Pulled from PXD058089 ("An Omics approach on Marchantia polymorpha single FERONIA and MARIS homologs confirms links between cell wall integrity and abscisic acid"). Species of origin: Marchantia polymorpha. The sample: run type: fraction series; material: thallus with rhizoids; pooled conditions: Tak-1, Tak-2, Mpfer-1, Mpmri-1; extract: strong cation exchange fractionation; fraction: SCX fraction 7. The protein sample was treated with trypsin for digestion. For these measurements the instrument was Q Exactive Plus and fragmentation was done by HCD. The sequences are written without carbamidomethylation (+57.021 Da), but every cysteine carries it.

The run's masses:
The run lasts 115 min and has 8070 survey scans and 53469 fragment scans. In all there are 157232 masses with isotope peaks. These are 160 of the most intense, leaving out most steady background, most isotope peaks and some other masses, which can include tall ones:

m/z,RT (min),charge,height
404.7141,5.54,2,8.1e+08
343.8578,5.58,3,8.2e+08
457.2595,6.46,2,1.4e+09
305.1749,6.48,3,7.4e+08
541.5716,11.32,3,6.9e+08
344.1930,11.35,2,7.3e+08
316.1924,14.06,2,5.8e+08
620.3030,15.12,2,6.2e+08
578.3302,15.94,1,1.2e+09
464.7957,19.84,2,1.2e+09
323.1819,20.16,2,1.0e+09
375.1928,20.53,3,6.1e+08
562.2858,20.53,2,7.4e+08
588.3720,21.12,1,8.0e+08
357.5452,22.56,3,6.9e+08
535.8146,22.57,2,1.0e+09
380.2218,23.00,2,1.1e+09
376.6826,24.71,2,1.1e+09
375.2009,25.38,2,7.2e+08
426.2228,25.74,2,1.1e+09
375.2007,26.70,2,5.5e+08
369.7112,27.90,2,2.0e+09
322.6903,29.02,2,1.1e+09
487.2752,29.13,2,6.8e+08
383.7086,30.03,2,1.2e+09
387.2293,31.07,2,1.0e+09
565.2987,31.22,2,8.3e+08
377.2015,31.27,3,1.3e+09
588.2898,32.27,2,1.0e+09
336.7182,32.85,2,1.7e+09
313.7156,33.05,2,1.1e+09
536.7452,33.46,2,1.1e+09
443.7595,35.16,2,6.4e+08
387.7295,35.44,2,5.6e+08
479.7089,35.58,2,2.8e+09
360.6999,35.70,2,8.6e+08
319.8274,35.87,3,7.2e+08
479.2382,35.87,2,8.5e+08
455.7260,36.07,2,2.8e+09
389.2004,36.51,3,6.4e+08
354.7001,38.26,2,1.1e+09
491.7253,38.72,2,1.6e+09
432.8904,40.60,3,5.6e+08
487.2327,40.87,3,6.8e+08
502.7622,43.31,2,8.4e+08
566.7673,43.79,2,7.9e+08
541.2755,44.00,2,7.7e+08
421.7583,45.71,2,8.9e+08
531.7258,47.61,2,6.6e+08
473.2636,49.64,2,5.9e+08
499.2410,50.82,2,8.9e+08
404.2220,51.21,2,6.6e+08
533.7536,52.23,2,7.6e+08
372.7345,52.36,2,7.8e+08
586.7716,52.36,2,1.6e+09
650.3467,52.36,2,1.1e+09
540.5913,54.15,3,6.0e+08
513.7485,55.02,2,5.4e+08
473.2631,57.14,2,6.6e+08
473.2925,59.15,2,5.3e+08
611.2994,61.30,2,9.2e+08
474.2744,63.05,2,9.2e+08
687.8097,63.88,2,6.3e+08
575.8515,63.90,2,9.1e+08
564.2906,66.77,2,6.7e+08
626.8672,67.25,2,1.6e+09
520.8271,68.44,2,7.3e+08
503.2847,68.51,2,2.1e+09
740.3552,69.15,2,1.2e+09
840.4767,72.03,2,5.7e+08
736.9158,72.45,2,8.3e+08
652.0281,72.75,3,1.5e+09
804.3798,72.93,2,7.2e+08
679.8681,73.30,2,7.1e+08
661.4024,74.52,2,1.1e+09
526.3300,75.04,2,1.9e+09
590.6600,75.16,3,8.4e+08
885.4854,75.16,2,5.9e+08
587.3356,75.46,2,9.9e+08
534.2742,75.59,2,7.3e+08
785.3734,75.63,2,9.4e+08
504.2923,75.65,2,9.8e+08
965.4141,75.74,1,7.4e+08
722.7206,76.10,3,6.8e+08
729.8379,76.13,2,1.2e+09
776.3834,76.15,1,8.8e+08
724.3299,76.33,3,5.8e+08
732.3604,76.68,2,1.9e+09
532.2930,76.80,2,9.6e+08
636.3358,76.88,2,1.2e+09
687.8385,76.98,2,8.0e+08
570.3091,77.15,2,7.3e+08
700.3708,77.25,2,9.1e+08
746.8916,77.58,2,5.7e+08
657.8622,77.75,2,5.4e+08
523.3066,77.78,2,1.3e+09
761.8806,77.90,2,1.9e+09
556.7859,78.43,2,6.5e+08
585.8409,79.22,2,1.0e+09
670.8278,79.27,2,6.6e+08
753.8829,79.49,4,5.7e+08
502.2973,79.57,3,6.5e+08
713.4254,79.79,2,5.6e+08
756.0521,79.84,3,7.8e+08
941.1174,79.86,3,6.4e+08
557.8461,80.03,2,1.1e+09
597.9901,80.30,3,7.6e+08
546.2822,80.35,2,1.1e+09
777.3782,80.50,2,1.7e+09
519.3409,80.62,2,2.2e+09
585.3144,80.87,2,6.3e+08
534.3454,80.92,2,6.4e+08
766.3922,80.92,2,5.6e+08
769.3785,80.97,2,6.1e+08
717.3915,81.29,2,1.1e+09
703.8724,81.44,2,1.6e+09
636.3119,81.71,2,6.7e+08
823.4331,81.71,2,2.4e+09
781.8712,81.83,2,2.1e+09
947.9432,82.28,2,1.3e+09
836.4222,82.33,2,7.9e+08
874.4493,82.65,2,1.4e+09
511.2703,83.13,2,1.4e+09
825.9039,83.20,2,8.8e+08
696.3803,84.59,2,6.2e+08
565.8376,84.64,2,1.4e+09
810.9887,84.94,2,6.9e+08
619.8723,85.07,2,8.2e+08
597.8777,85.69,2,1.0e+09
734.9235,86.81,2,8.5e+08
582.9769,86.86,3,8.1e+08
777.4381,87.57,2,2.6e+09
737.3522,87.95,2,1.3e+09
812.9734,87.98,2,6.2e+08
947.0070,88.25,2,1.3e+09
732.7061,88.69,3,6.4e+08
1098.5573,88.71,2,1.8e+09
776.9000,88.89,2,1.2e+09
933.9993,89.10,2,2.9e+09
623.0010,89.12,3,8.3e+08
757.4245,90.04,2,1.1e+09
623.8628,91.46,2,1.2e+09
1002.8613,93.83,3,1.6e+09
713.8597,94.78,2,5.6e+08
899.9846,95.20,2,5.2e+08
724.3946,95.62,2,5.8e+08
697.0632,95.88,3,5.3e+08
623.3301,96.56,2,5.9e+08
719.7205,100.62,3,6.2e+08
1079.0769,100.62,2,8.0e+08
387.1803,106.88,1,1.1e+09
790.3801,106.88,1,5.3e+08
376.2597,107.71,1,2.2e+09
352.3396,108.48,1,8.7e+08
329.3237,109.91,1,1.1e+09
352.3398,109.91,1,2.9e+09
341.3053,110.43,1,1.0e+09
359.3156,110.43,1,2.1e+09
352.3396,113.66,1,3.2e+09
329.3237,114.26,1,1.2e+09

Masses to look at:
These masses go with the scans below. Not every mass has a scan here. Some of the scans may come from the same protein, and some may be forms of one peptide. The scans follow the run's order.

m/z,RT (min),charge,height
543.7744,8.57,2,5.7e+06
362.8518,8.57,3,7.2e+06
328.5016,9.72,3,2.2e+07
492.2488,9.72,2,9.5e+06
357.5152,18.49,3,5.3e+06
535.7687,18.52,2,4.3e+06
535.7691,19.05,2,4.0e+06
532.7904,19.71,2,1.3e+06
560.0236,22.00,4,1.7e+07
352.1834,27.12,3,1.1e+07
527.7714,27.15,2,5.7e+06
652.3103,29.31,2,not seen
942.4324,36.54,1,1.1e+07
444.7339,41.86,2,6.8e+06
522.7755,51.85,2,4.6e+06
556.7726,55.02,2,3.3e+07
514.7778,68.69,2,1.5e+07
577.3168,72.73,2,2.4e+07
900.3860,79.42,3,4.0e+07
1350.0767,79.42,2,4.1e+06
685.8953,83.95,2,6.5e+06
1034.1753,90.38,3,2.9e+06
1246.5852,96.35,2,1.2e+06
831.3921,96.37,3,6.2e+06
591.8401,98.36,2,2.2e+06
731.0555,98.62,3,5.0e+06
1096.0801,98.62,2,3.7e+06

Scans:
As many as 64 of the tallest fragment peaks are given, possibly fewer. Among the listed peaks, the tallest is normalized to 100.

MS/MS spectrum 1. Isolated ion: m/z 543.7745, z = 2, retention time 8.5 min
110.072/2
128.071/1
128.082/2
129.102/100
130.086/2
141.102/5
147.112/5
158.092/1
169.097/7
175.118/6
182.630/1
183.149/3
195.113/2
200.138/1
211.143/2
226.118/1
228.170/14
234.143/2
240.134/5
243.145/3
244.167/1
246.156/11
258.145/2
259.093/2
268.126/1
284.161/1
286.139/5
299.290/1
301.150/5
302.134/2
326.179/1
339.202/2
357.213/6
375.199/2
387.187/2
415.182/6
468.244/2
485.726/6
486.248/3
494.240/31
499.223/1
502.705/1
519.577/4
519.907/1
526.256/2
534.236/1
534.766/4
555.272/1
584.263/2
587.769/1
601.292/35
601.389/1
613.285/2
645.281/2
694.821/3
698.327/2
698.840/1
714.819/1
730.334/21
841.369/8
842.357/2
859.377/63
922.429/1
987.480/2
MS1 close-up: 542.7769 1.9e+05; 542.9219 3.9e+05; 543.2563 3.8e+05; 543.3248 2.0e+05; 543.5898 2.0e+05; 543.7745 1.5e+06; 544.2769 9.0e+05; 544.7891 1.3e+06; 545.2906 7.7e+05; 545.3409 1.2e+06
Interpretation: VKEEPEEAR
How sure: 99%
Protein: Uncharacterized protein (AXG93_4486s1110, A0A176W938)
Fragment matches: y1-NH3 158.09 | y1 175.12 | b2-NH3 211.14 | b2 228.17 | KE-H2O internal 240.13 | y2 246.16 | KE internal 258.15 | EE internal 259.09 | y5++ 301.15 | b3-H2O 339.20 | b3 357.21 | y3 375.20 | KEE internal 387.19 | b4-H2O 468.24 | y8-NH3++ 485.73 | y8++ 494.24 | p-H2O++ 534.77 | y5-NH3 584.26 | y5 601.29 | y6 730.33 | y7-H2O 841.37 | y7-NH3 842.36 | y7 859.38 | y8 987.48

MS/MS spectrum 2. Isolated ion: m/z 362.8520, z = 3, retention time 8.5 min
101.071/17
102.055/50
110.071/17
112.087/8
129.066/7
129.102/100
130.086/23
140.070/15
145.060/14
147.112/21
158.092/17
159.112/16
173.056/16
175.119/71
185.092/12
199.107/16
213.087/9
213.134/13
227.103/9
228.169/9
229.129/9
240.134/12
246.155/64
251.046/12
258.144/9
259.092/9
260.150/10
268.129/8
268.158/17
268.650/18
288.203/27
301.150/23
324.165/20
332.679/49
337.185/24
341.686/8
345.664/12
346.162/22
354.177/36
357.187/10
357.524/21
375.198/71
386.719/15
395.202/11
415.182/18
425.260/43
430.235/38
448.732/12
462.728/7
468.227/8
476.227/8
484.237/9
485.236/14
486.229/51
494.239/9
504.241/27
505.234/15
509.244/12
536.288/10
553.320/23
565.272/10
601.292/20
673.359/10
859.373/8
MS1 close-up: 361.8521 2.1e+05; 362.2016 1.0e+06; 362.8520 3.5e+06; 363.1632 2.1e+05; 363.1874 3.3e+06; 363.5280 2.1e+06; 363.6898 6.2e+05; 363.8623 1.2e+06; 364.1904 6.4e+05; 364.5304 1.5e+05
Same neutral mass as scan 1, at another charge and at about the same time. The peaks in common include that scan's b2, y1, y2, y3, y5, y5++, y7 and y8++.
Interpretation: VKEEPEEAR
How sure: 99%
Protein: Uncharacterized protein (AXG93_4486s1110, A0A176W938)
Fragment matches: immonium E 102.06 | immonium R-NH3 112.09 | y1-NH3 158.09 | y1 175.12 | b2 228.17 | y2-NH3 229.13 | y2 246.16 | y5++ 301.15 | y3-H2O 357.19 | y3 375.20 | KEEP internal 484.24 | y8-H2O++ 485.24 | y4-H2O 486.23 | y8++ 494.24 | y4 504.24 | y5 601.29 | y7 859.37

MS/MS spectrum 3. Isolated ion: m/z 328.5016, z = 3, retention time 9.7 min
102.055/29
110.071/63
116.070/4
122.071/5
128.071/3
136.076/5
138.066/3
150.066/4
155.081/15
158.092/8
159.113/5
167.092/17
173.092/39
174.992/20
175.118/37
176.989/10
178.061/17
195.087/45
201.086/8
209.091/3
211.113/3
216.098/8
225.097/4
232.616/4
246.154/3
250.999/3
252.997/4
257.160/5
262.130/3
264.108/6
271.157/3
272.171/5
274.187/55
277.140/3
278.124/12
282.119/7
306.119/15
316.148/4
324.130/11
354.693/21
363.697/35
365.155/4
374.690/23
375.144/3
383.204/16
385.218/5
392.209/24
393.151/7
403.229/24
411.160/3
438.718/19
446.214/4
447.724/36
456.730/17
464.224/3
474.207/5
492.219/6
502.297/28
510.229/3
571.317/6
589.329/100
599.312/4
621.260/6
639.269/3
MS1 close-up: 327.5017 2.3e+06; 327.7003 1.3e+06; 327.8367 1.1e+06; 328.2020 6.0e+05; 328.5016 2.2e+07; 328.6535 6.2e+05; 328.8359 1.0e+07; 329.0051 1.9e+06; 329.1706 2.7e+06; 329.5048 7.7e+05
Interpretation: AEGHSVEVR
How sure: 99%
Protein: Transportin-1 (AXG93_1487s1200, A0A176WNZ4)
Fragment matches: immonium E 102.06 | immonium H 110.07 | y1-NH3 158.09 | GH-CO internal 167.09 | a2 173.09 | y1 175.12 | GH internal 195.09 | b2 201.09 | HS internal 225.10 | y2-NH3 257.16 | GHS-H2O internal 264.11 | y2 274.19 | GHS internal 282.12 | EGH-H2O internal 306.12 | SVE internal 316.15 | EGH internal 324.13 | y6-H2O++ 354.69 | y6++ 363.70 | y7-H2O++ 383.20 | y3-H2O 385.22 | y7++ 392.21 | y3 403.23 | EGHS internal 411.16 | y8-H2O++ 447.72 | y8++ 456.73 | y4 502.30 | y5-H2O 571.32 | y5 589.33

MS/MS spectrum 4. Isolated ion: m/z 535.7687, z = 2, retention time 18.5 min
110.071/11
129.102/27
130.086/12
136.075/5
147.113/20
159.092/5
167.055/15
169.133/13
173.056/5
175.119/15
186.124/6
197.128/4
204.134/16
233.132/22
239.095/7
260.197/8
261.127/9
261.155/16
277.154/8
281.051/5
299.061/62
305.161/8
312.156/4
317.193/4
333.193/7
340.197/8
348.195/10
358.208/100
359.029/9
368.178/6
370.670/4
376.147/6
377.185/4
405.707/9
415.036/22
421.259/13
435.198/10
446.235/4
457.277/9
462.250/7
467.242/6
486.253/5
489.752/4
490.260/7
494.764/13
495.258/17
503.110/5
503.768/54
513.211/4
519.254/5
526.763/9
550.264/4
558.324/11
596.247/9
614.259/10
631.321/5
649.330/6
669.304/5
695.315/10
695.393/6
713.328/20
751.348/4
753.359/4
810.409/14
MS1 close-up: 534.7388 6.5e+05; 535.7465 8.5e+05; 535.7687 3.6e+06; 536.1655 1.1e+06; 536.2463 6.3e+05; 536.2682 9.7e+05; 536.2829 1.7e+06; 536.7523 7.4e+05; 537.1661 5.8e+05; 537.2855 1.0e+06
Interpretation: M[Oxidation]LDHTVPGGK
How sure: 99%
Protein: Farnesyl diphosphate synthase (Mp_3g22530, A0AAF6B3M8)
Fragment matches: immonium H 110.07 | y1-H2O 129.10 | y1-NH3 130.09 | y1 147.11 | y2-H2O 186.12 | b2-CH4SO 197.13 | y2 204.13 | a2 233.13 | b2 261.13 | y3 261.16 | b3-CH4SO 312.16 | y4-H2O 340.20 | y7++ 348.20 | y4 358.21 | y8++ 405.71 | y5 457.28 | y9++ 462.25 | p-CH4SO++ 503.77 | b4 513.21 | p-H2O++ 526.76 | b5-CH4SO 550.26 | y6 558.32 | b5-H2O 596.25 | b5 614.26 | b6-CH4SO 649.33 | b6-H2O 695.32 | b6 713.33 | y8 810.41

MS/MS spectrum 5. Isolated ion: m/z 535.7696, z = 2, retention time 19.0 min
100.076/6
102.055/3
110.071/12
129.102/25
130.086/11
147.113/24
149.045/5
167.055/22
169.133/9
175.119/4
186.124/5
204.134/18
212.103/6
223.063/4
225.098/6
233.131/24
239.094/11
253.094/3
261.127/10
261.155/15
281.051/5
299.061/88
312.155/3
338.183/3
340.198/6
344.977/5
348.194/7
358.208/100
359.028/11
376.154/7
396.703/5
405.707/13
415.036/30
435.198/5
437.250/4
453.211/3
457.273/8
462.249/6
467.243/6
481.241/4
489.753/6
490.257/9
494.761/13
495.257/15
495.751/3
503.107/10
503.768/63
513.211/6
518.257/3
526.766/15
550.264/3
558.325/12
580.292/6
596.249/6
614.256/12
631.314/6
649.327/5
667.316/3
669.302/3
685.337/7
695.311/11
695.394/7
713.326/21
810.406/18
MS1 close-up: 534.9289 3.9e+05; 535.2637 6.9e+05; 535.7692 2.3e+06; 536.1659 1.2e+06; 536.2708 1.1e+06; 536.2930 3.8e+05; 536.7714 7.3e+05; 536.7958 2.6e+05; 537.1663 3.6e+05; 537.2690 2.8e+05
Same precursor as scan 4. Recurring here: scan 4's y3, y4, y5, y6, y7++, y8, y8++ and y9++.
Interpretation: M[Oxidation]LDHTVPGGK
How sure: 99%
Protein: Farnesyl diphosphate synthase (Mp_3g22530, A0AAF6B3M8)
Fragment matches: immonium H 110.07 | y1-H2O 129.10 | y1-NH3 130.09 | y1 147.11 | y2-H2O 186.12 | y2 204.13 | PGG internal 212.10 | DH-CO internal 225.10 | a2 233.13 | DH internal 253.09 | b2 261.13 | y3 261.16 | b3-CH4SO 312.16 | HTV internal 338.18 | y4-H2O 340.20 | y7++ 348.19 | y4 358.21 | b3 376.15 | y8-H2O++ 396.70 | y8++ 405.71 | DHTV internal 453.21 | y5 457.27 | y9++ 462.25 | p-CH4SO++ 503.77 | b4 513.21 | p-H2O++ 526.77 | b5-CH4SO 550.26 | y6 558.33 | b5-H2O 596.25 | b5 614.26 | b6-CH4SO 649.33 | b6-H2O 695.31 | b6 713.33 | y8 810.41

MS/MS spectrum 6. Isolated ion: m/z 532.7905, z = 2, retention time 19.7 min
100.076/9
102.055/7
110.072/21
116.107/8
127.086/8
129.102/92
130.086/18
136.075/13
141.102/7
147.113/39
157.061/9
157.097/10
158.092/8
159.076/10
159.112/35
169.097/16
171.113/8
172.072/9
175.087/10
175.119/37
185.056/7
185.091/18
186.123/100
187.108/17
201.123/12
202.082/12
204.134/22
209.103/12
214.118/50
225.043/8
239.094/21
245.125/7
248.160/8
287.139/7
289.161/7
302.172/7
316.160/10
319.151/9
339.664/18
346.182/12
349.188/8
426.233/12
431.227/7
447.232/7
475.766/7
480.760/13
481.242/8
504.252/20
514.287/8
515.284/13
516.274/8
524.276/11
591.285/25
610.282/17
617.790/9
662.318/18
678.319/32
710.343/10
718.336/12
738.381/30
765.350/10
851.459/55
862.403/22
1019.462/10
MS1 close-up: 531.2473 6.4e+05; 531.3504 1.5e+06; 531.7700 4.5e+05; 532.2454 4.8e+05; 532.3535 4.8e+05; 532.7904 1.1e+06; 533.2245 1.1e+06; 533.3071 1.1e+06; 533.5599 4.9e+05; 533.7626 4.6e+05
Interpretation: NVIKENYGK
How sure: 99%
Protein: Farnesyl diphosphate synthase (Mp_3g22530, A0AAF6B3M8)
Fragment matches: immonium E 102.06 | y1-H2O 129.10 | y1-NH3 130.09 | immonium Y 136.08 | y1 147.11 | a2 186.12 | y2-NH3 187.11 | y2 204.13 | b2 214.12 | y3-H2O 349.19 | y7++ 426.23 | b7++ 431.23 | y8++ 475.77 | y4 481.24 | p-NH3++ 524.28 | y5 610.28 | y6 738.38 | y7 851.46

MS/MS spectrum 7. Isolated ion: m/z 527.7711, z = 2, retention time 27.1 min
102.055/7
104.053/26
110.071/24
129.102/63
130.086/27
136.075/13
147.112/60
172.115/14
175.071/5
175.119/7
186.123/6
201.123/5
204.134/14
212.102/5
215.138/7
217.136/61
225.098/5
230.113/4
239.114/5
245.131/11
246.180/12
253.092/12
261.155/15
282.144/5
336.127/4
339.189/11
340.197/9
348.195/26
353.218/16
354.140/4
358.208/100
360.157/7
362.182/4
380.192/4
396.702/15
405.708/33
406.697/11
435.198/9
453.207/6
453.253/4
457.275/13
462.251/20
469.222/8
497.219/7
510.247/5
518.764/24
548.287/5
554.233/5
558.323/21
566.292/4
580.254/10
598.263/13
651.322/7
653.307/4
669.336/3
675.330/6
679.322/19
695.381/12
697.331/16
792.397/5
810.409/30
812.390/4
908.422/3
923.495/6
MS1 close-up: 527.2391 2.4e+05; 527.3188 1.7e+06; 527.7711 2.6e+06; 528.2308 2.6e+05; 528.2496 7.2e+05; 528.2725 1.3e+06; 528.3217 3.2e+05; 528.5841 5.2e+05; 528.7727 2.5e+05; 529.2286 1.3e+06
Relative to scan 4, this peptide measures about 16.00 Da lighter. Recurring here: that scan's y3, y4, y5, y6, y7++, y8, y8++ and y9++. Moved by the same mass: scan 4's b2 to 245.13, b4 to 497.22, b5 to 598.26, b6 to 697.33.
Interpretation: MLDHTVPGGK
How sure: 99%
Protein: Farnesyl diphosphate synthase (Mp_3g22530, A0AAF6B3M8)
Fragment matches: immonium M 104.05 | immonium H 110.07 | y1-H2O 129.10 | y1-NH3 130.09 | y1 147.11 | y2-H2O 186.12 | TV internal 201.12 | y2 204.13 | PGG internal 212.10 | a2 217.14 | DH-CO internal 225.10 | HT internal 239.11 | b2 245.13 | DH internal 253.09 | y3 261.16 | DHT-H2O internal 336.13 | y7-H2O++ 339.19 | y4-H2O 340.20 | y7++ 348.20 | DHT internal 354.14 | y4 358.21 | b3 360.16 | y8-H2O++ 396.70 | y8++ 405.71 | DHTV internal 453.21 | y5 457.28 | y9++ 462.25 | a4 469.22 | b4 497.22 | p-H2O++ 518.76 | y6 558.32 | b5-H2O 580.25 | b5 598.26 | a6 669.34 | b6-H2O 679.32 | y7 695.38 | b6 697.33 | y8-H2O 792.40 | y8 810.41 | b9 908.42 | y9 923.50

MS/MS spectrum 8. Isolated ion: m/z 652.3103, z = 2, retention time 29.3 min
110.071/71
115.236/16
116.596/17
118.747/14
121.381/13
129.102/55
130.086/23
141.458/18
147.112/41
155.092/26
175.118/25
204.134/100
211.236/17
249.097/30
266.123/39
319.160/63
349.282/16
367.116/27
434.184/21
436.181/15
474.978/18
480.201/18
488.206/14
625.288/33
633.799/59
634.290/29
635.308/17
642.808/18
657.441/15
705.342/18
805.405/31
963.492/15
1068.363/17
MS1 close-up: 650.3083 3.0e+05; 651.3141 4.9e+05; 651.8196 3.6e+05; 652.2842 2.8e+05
Interpretation: no reliable match

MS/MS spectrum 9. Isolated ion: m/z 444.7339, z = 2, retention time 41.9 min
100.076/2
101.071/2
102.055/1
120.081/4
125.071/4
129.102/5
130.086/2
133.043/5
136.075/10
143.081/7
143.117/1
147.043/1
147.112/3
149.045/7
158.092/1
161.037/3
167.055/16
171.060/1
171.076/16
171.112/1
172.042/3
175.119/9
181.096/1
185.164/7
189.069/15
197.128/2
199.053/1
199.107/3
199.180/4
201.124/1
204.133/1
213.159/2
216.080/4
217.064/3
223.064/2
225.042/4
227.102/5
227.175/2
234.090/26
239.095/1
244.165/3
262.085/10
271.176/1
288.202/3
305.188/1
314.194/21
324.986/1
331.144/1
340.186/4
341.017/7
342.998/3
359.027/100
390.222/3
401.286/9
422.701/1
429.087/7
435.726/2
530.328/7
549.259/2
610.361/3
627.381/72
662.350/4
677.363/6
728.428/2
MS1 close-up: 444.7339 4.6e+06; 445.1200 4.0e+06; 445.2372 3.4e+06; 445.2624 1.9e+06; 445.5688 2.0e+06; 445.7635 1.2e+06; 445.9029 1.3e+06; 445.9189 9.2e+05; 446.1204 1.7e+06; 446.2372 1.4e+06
Interpretation: CTPELLR
How sure: 99%
Protein: Transportin-1 (AXG93_1487s1200, A0A176WNZ4)
Fragment matches: immonium E 102.06 | a1 133.04 | y1-NH3 158.09 | y1 175.12 | a2 234.09 | b2 262.09 | y2-NH3 271.18 | y2 288.20 | y5-H2O++ 305.19 | y5++ 314.19 | a3 331.14 | PEL internal 340.19 | y3 401.29 | p-H2O++ 435.73 | y4 530.33 | y5 627.38 | y6 728.43

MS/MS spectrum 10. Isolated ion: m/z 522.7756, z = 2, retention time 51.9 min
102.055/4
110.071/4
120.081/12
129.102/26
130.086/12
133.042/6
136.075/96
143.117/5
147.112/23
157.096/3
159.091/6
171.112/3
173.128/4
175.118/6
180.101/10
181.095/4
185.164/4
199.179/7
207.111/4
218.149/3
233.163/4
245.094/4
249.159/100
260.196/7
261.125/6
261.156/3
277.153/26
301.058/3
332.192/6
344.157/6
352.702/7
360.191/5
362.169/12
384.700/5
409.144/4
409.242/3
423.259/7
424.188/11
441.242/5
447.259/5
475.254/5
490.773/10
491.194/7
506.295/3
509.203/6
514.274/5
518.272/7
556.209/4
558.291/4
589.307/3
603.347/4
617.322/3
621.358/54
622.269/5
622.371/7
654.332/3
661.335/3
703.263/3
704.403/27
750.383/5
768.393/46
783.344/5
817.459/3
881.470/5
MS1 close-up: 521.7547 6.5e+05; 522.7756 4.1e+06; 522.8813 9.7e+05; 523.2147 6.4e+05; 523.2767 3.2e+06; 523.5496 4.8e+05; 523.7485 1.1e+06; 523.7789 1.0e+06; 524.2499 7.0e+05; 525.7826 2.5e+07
Interpretation: YIM[Oxidation]PTYIK
How sure: 99%
Protein: Farnesyl diphosphate synthase (Mp_3g22530, A0AAF6B3M8)
Fragment matches: y1-H2O 129.10 | y1-NH3 130.09 | immonium Y 136.08 | y1 147.11 | M[Oxidation]P internal 245.09 | a2 249.16 | y2 260.20 | IM[Oxidation] internal 261.13 | b2 277.15 | PTY-H2O internal 344.16 | y6-CH4SO++ 352.70 | b3-CH4SO 360.19 | PTY internal 362.17 | y6++ 384.70 | y7-CH4SO++ 409.24 | y3 423.26 | b3 424.19 | y7++ 441.24 | PTYI internal 475.25 | p-CH4SO++ 490.77 | y4-H2O 506.30 | M[Oxidation]PTY internal 509.20 | b5-CH4SO 558.29 | y5-H2O 603.35 | y5 621.36 | y6-H2O 750.38 | y6 768.39 | y7 881.47

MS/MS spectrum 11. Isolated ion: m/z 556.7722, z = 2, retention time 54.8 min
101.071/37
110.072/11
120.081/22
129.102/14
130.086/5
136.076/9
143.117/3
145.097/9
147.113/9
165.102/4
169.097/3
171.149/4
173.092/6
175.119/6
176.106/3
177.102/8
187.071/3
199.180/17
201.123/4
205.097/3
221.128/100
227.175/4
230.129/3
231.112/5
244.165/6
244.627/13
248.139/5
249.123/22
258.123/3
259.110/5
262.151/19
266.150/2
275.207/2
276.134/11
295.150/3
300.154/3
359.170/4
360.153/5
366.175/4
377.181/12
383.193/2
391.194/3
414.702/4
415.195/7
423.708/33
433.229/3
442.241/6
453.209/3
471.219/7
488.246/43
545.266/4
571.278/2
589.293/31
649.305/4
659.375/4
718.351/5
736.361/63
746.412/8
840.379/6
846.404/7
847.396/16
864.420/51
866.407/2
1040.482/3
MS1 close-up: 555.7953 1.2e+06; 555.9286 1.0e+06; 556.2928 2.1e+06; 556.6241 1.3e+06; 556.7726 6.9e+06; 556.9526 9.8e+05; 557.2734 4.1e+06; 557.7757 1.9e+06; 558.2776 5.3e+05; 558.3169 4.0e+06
Interpretation: TFQFTPESR
How sure: 99%
Protein: Farnesyl diphosphate synthase (Mp_3g22530, A0AAF6B3M8)
Fragment matches: immonium Q 101.07 | immonium F 120.08 | y1 175.12 | a2 221.13 | b2-H2O 231.11 | y4++ 244.63 | FQ-CO internal 248.14 | b2 249.12 | y2 262.15 | FQ internal 276.13 | y5++ 295.15 | b3-H2O 359.17 | b3-NH3 360.15 | b3 377.18 | y3 391.19 | y7-H2O++ 423.71 | y4-NH3 471.22 | y4 488.25 | y5-H2O 571.28 | y5 589.29 | y6-H2O 718.35 | y6 736.36 | y7-H2O 846.40 | y7-NH3 847.40 | y7 864.42

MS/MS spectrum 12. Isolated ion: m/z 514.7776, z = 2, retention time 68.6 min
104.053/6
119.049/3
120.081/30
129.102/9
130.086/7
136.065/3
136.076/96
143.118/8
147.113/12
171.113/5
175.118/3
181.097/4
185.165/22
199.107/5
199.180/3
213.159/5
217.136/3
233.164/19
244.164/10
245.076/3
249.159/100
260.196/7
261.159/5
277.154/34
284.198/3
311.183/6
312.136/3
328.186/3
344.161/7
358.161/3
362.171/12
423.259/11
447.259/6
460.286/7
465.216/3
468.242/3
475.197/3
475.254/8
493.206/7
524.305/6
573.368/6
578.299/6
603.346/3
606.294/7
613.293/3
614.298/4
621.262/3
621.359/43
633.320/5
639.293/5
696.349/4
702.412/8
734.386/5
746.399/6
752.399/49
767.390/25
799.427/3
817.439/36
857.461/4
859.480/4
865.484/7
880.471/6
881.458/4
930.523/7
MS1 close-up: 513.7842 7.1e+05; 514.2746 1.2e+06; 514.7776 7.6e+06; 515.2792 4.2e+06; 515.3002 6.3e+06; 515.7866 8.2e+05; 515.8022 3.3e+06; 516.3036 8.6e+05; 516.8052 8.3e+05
Relative to scan 10, the neutral mass is about 16.00 Da lighter. Shared peaks include scan 10's b2, y1, y2, y3 and y5. Shifted by that mass: that scan's y6 to 752.40, y7 to 865.48.
Interpretation: YIMPTYIK
How sure: 99%
Protein: Farnesyl diphosphate synthase (Mp_3g22530, A0AAF6B3M8)
Fragment matches: immonium M 104.05 | y1-H2O 129.10 | y1-NH3 130.09 | immonium Y 136.08 | y1 147.11 | PT-H2O internal 181.10 | PT internal 199.11 | a2 249.16 | y2 260.20 | b2 277.15 | y5++ 311.18 | PTY-H2O internal 344.16 | PTY internal 362.17 | y3 423.26 | PTYI internal 475.25 | y4 524.31 | a5 578.30 | y5-H2O 603.35 | b5 606.29 | y5 621.36 | y6-H2O 734.39 | y6 752.40 | y7 865.48
Probable co-eluting peptide: VALLEESLR, 2+, precursor 515.30. Ions: b2 171.11 | y1 175.12 | b3 284.20 | y5 633.32 | y6 746.40 | y8 930.52

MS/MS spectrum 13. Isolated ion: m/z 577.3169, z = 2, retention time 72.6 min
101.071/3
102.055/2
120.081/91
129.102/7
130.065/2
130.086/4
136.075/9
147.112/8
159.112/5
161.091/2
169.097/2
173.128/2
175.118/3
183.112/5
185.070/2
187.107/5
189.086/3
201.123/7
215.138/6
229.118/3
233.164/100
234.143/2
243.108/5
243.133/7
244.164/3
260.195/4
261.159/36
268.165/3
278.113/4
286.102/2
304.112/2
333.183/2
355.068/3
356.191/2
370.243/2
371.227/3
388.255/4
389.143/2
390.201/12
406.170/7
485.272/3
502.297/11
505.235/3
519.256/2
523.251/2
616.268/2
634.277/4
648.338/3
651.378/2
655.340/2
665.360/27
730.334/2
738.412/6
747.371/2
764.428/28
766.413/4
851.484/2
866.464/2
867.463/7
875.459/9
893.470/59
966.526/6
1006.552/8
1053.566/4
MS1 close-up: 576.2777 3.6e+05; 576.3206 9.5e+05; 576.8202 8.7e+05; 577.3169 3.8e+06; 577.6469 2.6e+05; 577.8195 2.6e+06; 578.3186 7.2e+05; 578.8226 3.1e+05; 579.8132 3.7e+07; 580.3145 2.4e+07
Interpretation: FLEVYNQLK
How sure: 99%
Protein: Farnesyl diphosphate synthase (Mp_3g22530, A0AAF6B3M8)
Fragment matches: immonium Q 101.07 | immonium E 102.06 | immonium F 120.08 | y1-H2O 129.10 | y1-NH3 130.09 | immonium Y 136.08 | y1 147.11 | EV-CO internal 201.12 | LE-CO internal 215.14 | EV internal 229.12 | a2 233.16 | NQ internal 243.11 | LE internal 243.13 | y2 260.20 | b2 261.16 | YN internal 278.11 | y5++ 333.18 | NQL internal 356.19 | y3-H2O 370.24 | y3-NH3 371.23 | y3 388.26 | b3 390.20 | YNQ internal 406.17 | y4-NH3 485.27 | y4 502.30 | YNQL internal 519.26 | y5-NH3 648.34 | y5 665.36 | y6 764.43 | y7-H2O 875.46 | y7 893.47 | y8 1006.55

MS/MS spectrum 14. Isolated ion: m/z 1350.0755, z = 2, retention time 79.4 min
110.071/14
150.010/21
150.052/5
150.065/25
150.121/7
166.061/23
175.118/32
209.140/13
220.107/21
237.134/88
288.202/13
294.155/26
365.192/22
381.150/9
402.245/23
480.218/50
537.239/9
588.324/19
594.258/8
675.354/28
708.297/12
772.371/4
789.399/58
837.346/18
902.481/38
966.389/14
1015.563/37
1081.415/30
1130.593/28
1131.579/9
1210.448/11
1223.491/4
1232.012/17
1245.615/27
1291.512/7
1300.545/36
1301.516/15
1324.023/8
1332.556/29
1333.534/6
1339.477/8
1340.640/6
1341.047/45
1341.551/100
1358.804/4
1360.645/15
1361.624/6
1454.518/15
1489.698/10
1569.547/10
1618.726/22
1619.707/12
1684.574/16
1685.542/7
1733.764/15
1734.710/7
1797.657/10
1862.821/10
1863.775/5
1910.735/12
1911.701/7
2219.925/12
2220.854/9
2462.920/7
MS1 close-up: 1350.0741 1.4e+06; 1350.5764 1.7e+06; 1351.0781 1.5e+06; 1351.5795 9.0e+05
Interpretation: VHGADGGNEEDEEDDDIINSWNLR
How sure: 99%
Protein: Transportin-1 (AXG93_1487s1200, A0A176WNZ4)
Fragment matches: immonium H 110.07 | y1 175.12 | a2 209.14 | b2 237.13 | y2 288.20 | b3 294.16 | b4 365.19 | HGAD internal 381.15 | y3 402.25 | b5 480.22 | b6 537.24 | y4 588.32 | b7 594.26 | y5 675.35 | b8 708.30 | y6-NH3 772.37 | y6 789.40 | b9 837.35 | y7 902.48 | b10 966.39 | y8 1015.56 | b11 1081.42 | y9 1130.59 | b12 1210.45 | y22-NH3++ 1223.49 | y22++ 1232.01 | y10 1245.62 | y23++ 1300.55 | p-NH3++ 1341.55 | y11 1360.65 | b14 1454.52 | y12 1489.70 | b15 1569.55 | y13 1618.73 | b16 1684.57 | y14 1733.76 | b17 1797.66 | b18 1910.74 | y19 2219.93

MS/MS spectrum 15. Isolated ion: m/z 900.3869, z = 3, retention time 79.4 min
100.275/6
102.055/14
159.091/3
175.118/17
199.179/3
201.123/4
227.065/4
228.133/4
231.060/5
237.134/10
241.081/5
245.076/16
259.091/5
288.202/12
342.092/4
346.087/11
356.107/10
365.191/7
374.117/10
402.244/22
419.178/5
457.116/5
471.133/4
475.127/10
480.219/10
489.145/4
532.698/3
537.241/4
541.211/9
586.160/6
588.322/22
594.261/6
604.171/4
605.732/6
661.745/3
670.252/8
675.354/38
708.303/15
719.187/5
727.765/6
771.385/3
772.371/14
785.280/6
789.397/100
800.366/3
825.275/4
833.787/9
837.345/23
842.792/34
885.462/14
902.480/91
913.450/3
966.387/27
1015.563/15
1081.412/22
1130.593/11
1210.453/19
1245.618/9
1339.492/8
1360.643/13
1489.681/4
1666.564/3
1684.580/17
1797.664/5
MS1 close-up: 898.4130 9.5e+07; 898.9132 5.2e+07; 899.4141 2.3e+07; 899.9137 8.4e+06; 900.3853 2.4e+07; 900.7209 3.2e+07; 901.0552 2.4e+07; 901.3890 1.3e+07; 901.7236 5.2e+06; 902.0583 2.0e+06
Same neutral mass as scan 14, in a different charge state and at about the same time. The peaks in common include scan 14's y5, y6, y7, y8, y9, y10, y11 and y12.
Interpretation: VHGADGGNEEDEEDDDIINSWNLR
How sure: 98%
Protein: Transportin-1 (AXG93_1487s1200, A0A176WNZ4)
Fragment matches: immonium E 102.06 | immonium W 159.09 | y1 175.12 | ED-H2O internal 227.07 | IN internal 228.13 | DD internal 231.06 | b2 237.13 | EE-H2O internal 241.08 | ED internal 245.08 | EE internal 259.09 | y2 288.20 | DDD internal 346.09 | EED-H2O internal 356.11 | b4 365.19 | EED internal 374.12 | y3 402.24 | b9++ 419.18 | EDDD internal 475.13 | b5 480.22 | DEED internal 489.15 | b11-NH3++ 532.70 | b6 537.24 | b11++ 541.21 | y4 588.32 | b7 594.26 | b12++ 605.73 | b13-NH3++ 661.75 | b13++ 670.25 | y5 675.35 | b8 708.30 | b14++ 727.77 | y6-H2O 771.39 | y6-NH3 772.37 | b15++ 785.28 | y6 789.40 | b16-H2O++ 833.79 | b9 837.35 | b16++ 842.79 | y7-NH3 885.46 | y7 902.48 | b10 966.39 | y8 1015.56 | b11 1081.41 | y9 1130.59 | b12 1210.45 | y10 1245.62 | b13 1339.49 | y11 1360.64 | y12 1489.68 | b16-H2O 1666.56 | b16 1684.58 | b17 1797.66

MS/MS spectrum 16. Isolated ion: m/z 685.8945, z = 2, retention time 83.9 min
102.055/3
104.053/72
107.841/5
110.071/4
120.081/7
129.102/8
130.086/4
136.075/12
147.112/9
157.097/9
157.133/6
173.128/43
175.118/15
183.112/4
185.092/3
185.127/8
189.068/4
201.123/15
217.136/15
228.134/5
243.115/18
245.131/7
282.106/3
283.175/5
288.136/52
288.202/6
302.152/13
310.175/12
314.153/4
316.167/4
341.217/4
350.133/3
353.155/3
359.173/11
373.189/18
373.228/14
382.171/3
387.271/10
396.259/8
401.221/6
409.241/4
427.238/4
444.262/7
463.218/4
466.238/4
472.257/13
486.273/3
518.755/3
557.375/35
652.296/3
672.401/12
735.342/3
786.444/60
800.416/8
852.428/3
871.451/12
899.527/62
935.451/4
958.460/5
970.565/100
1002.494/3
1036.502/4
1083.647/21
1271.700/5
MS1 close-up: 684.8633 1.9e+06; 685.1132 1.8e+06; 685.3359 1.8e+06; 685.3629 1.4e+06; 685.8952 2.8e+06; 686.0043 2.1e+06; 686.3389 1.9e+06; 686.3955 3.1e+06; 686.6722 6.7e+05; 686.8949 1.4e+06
Interpretation: VGMIAINDGIVLR
How sure: 99%
Protein: Farnesyl diphosphate synthase (Mp_3g22530, A0AAF6B3M8)
Fragment matches: immonium M 104.05 | a2 129.10 | b2 157.10 | IA-CO internal 157.13 | y1 175.12 | IA internal 185.13 | GM internal 189.07 | MI-CO internal 217.14 | IN internal 228.13 | MI internal 245.13 | b3 288.14 | y2 288.20 | GMI internal 302.15 | MIA internal 316.17 | GMIA internal 373.19 | a4 373.23 | y3 387.27 | b4 401.22 | a5 444.26 | b5 472.26 | y5 557.38 | y6 672.40 | y7 786.44 | y8 899.53 | y9 970.57 | y10 1083.65 | y12 1271.70

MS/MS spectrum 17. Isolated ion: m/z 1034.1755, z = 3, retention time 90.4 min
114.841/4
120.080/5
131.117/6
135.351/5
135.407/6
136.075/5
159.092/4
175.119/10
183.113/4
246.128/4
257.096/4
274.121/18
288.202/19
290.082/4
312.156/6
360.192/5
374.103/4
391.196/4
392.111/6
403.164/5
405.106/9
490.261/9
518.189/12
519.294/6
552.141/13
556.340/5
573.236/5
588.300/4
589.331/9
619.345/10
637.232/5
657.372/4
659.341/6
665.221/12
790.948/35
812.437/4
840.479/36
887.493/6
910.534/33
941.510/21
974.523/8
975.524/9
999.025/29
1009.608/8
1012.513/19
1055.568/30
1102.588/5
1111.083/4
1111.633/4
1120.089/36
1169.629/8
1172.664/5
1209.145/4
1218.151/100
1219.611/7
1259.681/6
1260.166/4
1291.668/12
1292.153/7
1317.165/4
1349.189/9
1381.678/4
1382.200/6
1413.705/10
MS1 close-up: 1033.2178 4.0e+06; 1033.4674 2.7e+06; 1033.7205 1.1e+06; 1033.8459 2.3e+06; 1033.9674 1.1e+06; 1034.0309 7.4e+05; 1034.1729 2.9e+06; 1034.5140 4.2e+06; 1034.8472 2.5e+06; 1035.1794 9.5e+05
Interpretation: ICEDM[Oxidation]PVELDSDVPGLSDRPINVFLPR at M+1
How sure: 99%
Protein: Transportin-1 (AXG93_1487s1200, A0A176WNZ4)
Fragment matches: immonium F 120.08 | y1 175.12 | a2 246.13 | b2 274.12 | CE internal 290.08 | DVP internal 312.16 | EDM[Oxidation]-H2O internal 374.10 | EDM[Oxidation] internal 392.11 | b3 403.16 | CED internal 405.11 | b4 518.19 | CEDM[Oxidation] internal 552.14 | y9++ 556.34 | a5 637.23 | y11++ 657.37 | b5 665.22 | y14++ 790.95 | y15++ 840.48 | y17++ 941.51 | y18++ 999.03 | p-CH4SO+++ 1012.51 | y19++ 1055.57 | y20-H2O++ 1111.08 | y20++ 1120.09 | y21++ 1169.63 | y22-H2O++ 1209.15 | y22++ 1218.15 | y23++ 1291.67 | y24++ 1349.19 | y25++ 1413.71

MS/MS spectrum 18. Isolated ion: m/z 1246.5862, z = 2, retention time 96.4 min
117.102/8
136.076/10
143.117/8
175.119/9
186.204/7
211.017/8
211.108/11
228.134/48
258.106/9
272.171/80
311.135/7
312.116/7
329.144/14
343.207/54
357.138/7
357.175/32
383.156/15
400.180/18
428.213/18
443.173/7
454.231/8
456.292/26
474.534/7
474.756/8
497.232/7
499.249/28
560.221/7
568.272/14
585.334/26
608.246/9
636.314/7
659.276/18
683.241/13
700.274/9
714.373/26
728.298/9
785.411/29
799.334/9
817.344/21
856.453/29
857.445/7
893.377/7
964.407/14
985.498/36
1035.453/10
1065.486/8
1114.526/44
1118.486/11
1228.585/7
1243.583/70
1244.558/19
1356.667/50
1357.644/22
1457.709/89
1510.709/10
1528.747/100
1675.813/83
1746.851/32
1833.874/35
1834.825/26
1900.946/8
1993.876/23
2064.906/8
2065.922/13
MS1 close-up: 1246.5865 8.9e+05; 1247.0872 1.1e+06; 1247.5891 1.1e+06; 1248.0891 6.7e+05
Interpretation: VQEAACSAFATLEEEAAEELAPR
How sure: 99%
Protein: Transportin-1 (AXG93_1487s1200, A0A176WNZ4)
Fragment matches: y1 175.12 | b2-NH3 211.11 | b2 228.13 | QE internal 258.11 | y2 272.17 | QEA-H2O internal 311.14 | QEA internal 329.14 | y3 343.21 | b3 357.18 | QEAA internal 400.18 | b4 428.21 | y4 456.29 | b5 499.25 | y5 585.33 | b6 659.28 | y6 714.37 | b7-H2O 728.30 | y7 785.41 | b8-H2O 799.33 | b8 817.34 | y8 856.45 | b9 964.41 | y9 985.50 | b10 1035.45 | y10 1114.53 | b11-H2O 1118.49 | y11 1243.58 | y12 1356.67 | y13 1457.71 | y14 1528.75 | y15 1675.81 | y16 1746.85 | y17 1833.87

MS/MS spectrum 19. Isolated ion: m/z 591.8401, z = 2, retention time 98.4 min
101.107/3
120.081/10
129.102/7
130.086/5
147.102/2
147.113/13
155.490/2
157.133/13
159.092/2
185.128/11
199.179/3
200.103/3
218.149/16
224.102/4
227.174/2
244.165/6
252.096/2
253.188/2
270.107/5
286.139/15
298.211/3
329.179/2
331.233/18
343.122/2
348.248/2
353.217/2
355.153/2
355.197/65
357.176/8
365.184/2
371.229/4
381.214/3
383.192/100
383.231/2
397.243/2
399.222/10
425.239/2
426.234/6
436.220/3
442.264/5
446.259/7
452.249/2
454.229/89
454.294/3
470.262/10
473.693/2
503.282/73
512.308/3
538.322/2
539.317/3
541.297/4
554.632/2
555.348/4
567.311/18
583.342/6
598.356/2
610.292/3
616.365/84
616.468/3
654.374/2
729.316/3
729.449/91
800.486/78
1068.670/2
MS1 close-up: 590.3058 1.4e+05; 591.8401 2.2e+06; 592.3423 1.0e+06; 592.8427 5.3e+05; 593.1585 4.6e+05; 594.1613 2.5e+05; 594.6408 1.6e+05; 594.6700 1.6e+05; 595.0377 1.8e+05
Interpretation: [Gln->pyro-Glu]-QSALALLGDLAK
How sure: 99%
Protein: Transportin-1 (AXG93_1487s1200, A0A176WNZ4)
Fragment matches: immonium K 101.11 | y1-H2O 129.10 | y1-NH3 130.09 | y1 147.11 | AL-CO internal 157.13 | AL internal 185.13 | LL-CO internal 199.18 | y2 218.15 | LL internal 227.17 | b3-H2O 252.10 | b3 270.11 | LGD internal 286.14 | LAL internal 298.21 | y3 331.23 | a4 355.20 | GDLA internal 357.18 | b4-H2O 365.18 | b4 383.19 | LLGD internal 399.22 | a5 426.23 | b5-H2O 436.22 | y4 446.26 | b5 454.23 | y5 503.28 | a6 539.32 | b6 567.31 | y6-H2O 598.36 | y6 616.37 | y7 729.45 | y8 800.49

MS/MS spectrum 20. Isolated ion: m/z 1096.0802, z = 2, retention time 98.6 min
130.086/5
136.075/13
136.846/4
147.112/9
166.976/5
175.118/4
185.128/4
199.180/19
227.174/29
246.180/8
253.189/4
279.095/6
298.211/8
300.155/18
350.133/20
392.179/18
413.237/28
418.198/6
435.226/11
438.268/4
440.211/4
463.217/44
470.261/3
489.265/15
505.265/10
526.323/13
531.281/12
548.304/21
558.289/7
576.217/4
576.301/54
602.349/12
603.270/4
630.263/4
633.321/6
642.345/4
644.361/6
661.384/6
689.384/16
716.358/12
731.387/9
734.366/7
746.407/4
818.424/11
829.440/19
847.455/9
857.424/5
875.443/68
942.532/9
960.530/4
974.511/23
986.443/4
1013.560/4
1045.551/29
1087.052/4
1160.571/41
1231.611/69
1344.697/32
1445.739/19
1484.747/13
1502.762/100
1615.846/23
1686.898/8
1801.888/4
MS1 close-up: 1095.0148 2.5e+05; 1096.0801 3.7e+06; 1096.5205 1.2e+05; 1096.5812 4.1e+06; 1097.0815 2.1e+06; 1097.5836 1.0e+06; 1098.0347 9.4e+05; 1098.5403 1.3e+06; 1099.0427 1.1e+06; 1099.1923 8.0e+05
Interpretation: ILYDAIGTLADAVGSELNEVK
How sure: 99%
Protein: Transportin-1 (AXG93_1487s1200, A0A176WNZ4)
Fragment matches: y1-NH3 130.09 | immonium Y 136.08 | y1 147.11 | AI internal 185.13 | a2 199.18 | b2 227.17 | y2 246.18 | YD internal 279.10 | DAI internal 300.16 | YDA internal 350.13 | LYD internal 392.18 | LYDA internal 463.22 | y4 489.27 | b4 505.27 | a5 548.30 | b5-H2O 558.29 | b5 576.30 | y5 602.35 | b6 689.38 | y6 731.39 | b7 746.41 | y7 818.42 | b8-H2O 829.44 | b8 847.46 | y8-H2O 857.42 | y8 875.44 | b9-H2O 942.53 | b9 960.53 | y9 974.51 | b10-H2O 1013.56 | y10 1045.55 | y11 1160.57 | y12 1231.61 | y13 1344.70 | y14 1445.74 | y15-H2O 1484.75 | y15 1502.76 | y16 1615.85 | y17 1686.90

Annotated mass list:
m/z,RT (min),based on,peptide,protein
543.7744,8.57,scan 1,VKEEPEEAR,Uncharacterized protein (A0A176W938)
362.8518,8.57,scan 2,VKEEPEEAR,Uncharacterized protein (A0A176W938)
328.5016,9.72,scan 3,AEGHSVEVR,Transportin-1 (A0A176WNZ4)
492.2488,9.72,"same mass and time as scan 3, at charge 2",AEGHSVEVR,Transportin-1 (A0A176WNZ4)
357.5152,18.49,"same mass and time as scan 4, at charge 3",M[Oxidation]LDHTVPGGK,Farnesyl diphosphate synthase (A0AAF6B3M8)
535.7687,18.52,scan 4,M[Oxidation]LDHTVPGGK,Farnesyl diphosphate synthase (A0AAF6B3M8)
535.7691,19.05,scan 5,M[Oxidation]LDHTVPGGK,Farnesyl diphosphate synthase (A0AAF6B3M8)
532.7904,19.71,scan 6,NVIKENYGK,Farnesyl diphosphate synthase (A0AAF6B3M8)
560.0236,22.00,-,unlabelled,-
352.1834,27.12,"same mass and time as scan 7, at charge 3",MLDHTVPGGK,Farnesyl diphosphate synthase (A0AAF6B3M8)
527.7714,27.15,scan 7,MLDHTVPGGK,Farnesyl diphosphate synthase (A0AAF6B3M8)
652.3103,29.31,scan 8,unlabelled,-
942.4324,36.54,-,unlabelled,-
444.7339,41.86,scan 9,CTPELLR,Transportin-1 (A0A176WNZ4)
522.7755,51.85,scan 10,YIM[Oxidation]PTYIK,Farnesyl diphosphate synthase (A0AAF6B3M8)
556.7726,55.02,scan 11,TFQFTPESR,Farnesyl diphosphate synthase (A0AAF6B3M8)
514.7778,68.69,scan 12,YIMPTYIK,Farnesyl diphosphate synthase (A0AAF6B3M8)
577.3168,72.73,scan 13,FLEVYNQLK,Farnesyl diphosphate synthase (A0AAF6B3M8)
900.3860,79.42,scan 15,VHGADGGNEEDEEDDDIINSWNLR,Transportin-1 (A0A176WNZ4)
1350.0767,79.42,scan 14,VHGADGGNEEDEEDDDIINSWNLR,Transportin-1 (A0A176WNZ4)
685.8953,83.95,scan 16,VGMIAINDGIVLR,Farnesyl diphosphate synthase (A0AAF6B3M8)
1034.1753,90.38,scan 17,ICEDM[Oxidation]PVELDSDVPGLSDRPINVFLPR at M+1,Transportin-1 (A0A176WNZ4)
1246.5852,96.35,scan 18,VQEAACSAFATLEEEAAEELAPR,Transportin-1 (A0A176WNZ4)
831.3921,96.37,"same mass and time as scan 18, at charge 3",VQEAACSAFATLEEEAAEELAPR,Transportin-1 (A0A176WNZ4)
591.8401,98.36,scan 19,[Gln->pyro-Glu]-QSALALLGDLAK,Transportin-1 (A0A176WNZ4)
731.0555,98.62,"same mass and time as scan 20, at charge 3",ILYDAIGTLADAVGSELNEVK,Transportin-1 (A0A176WNZ4)
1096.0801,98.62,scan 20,ILYDAIGTLADAVGSELNEVK,Transportin-1 (A0A176WNZ4)

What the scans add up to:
- Scans 3, 9, 14, 15, 17, 18, 19 and 20: 7 peptides of Transportin-1 (AXG93_1487s1200, A0A176WNZ4). These scans cover residues 57-65, 155-181, 305-311, 359-382, 509-531, 553-573 and 695-706 of its 905 residues.
- Scans 4, 5, 6, 7, 10, 11, 12, 13 and 16: 6 peptides of Farnesyl diphosphate synthase (Mp_3g22530, A0AAF6B3M8). These scans cover residues 79-87, 96-104, 110-119, 185-197, 249-256 and 345-353 of its 414 residues.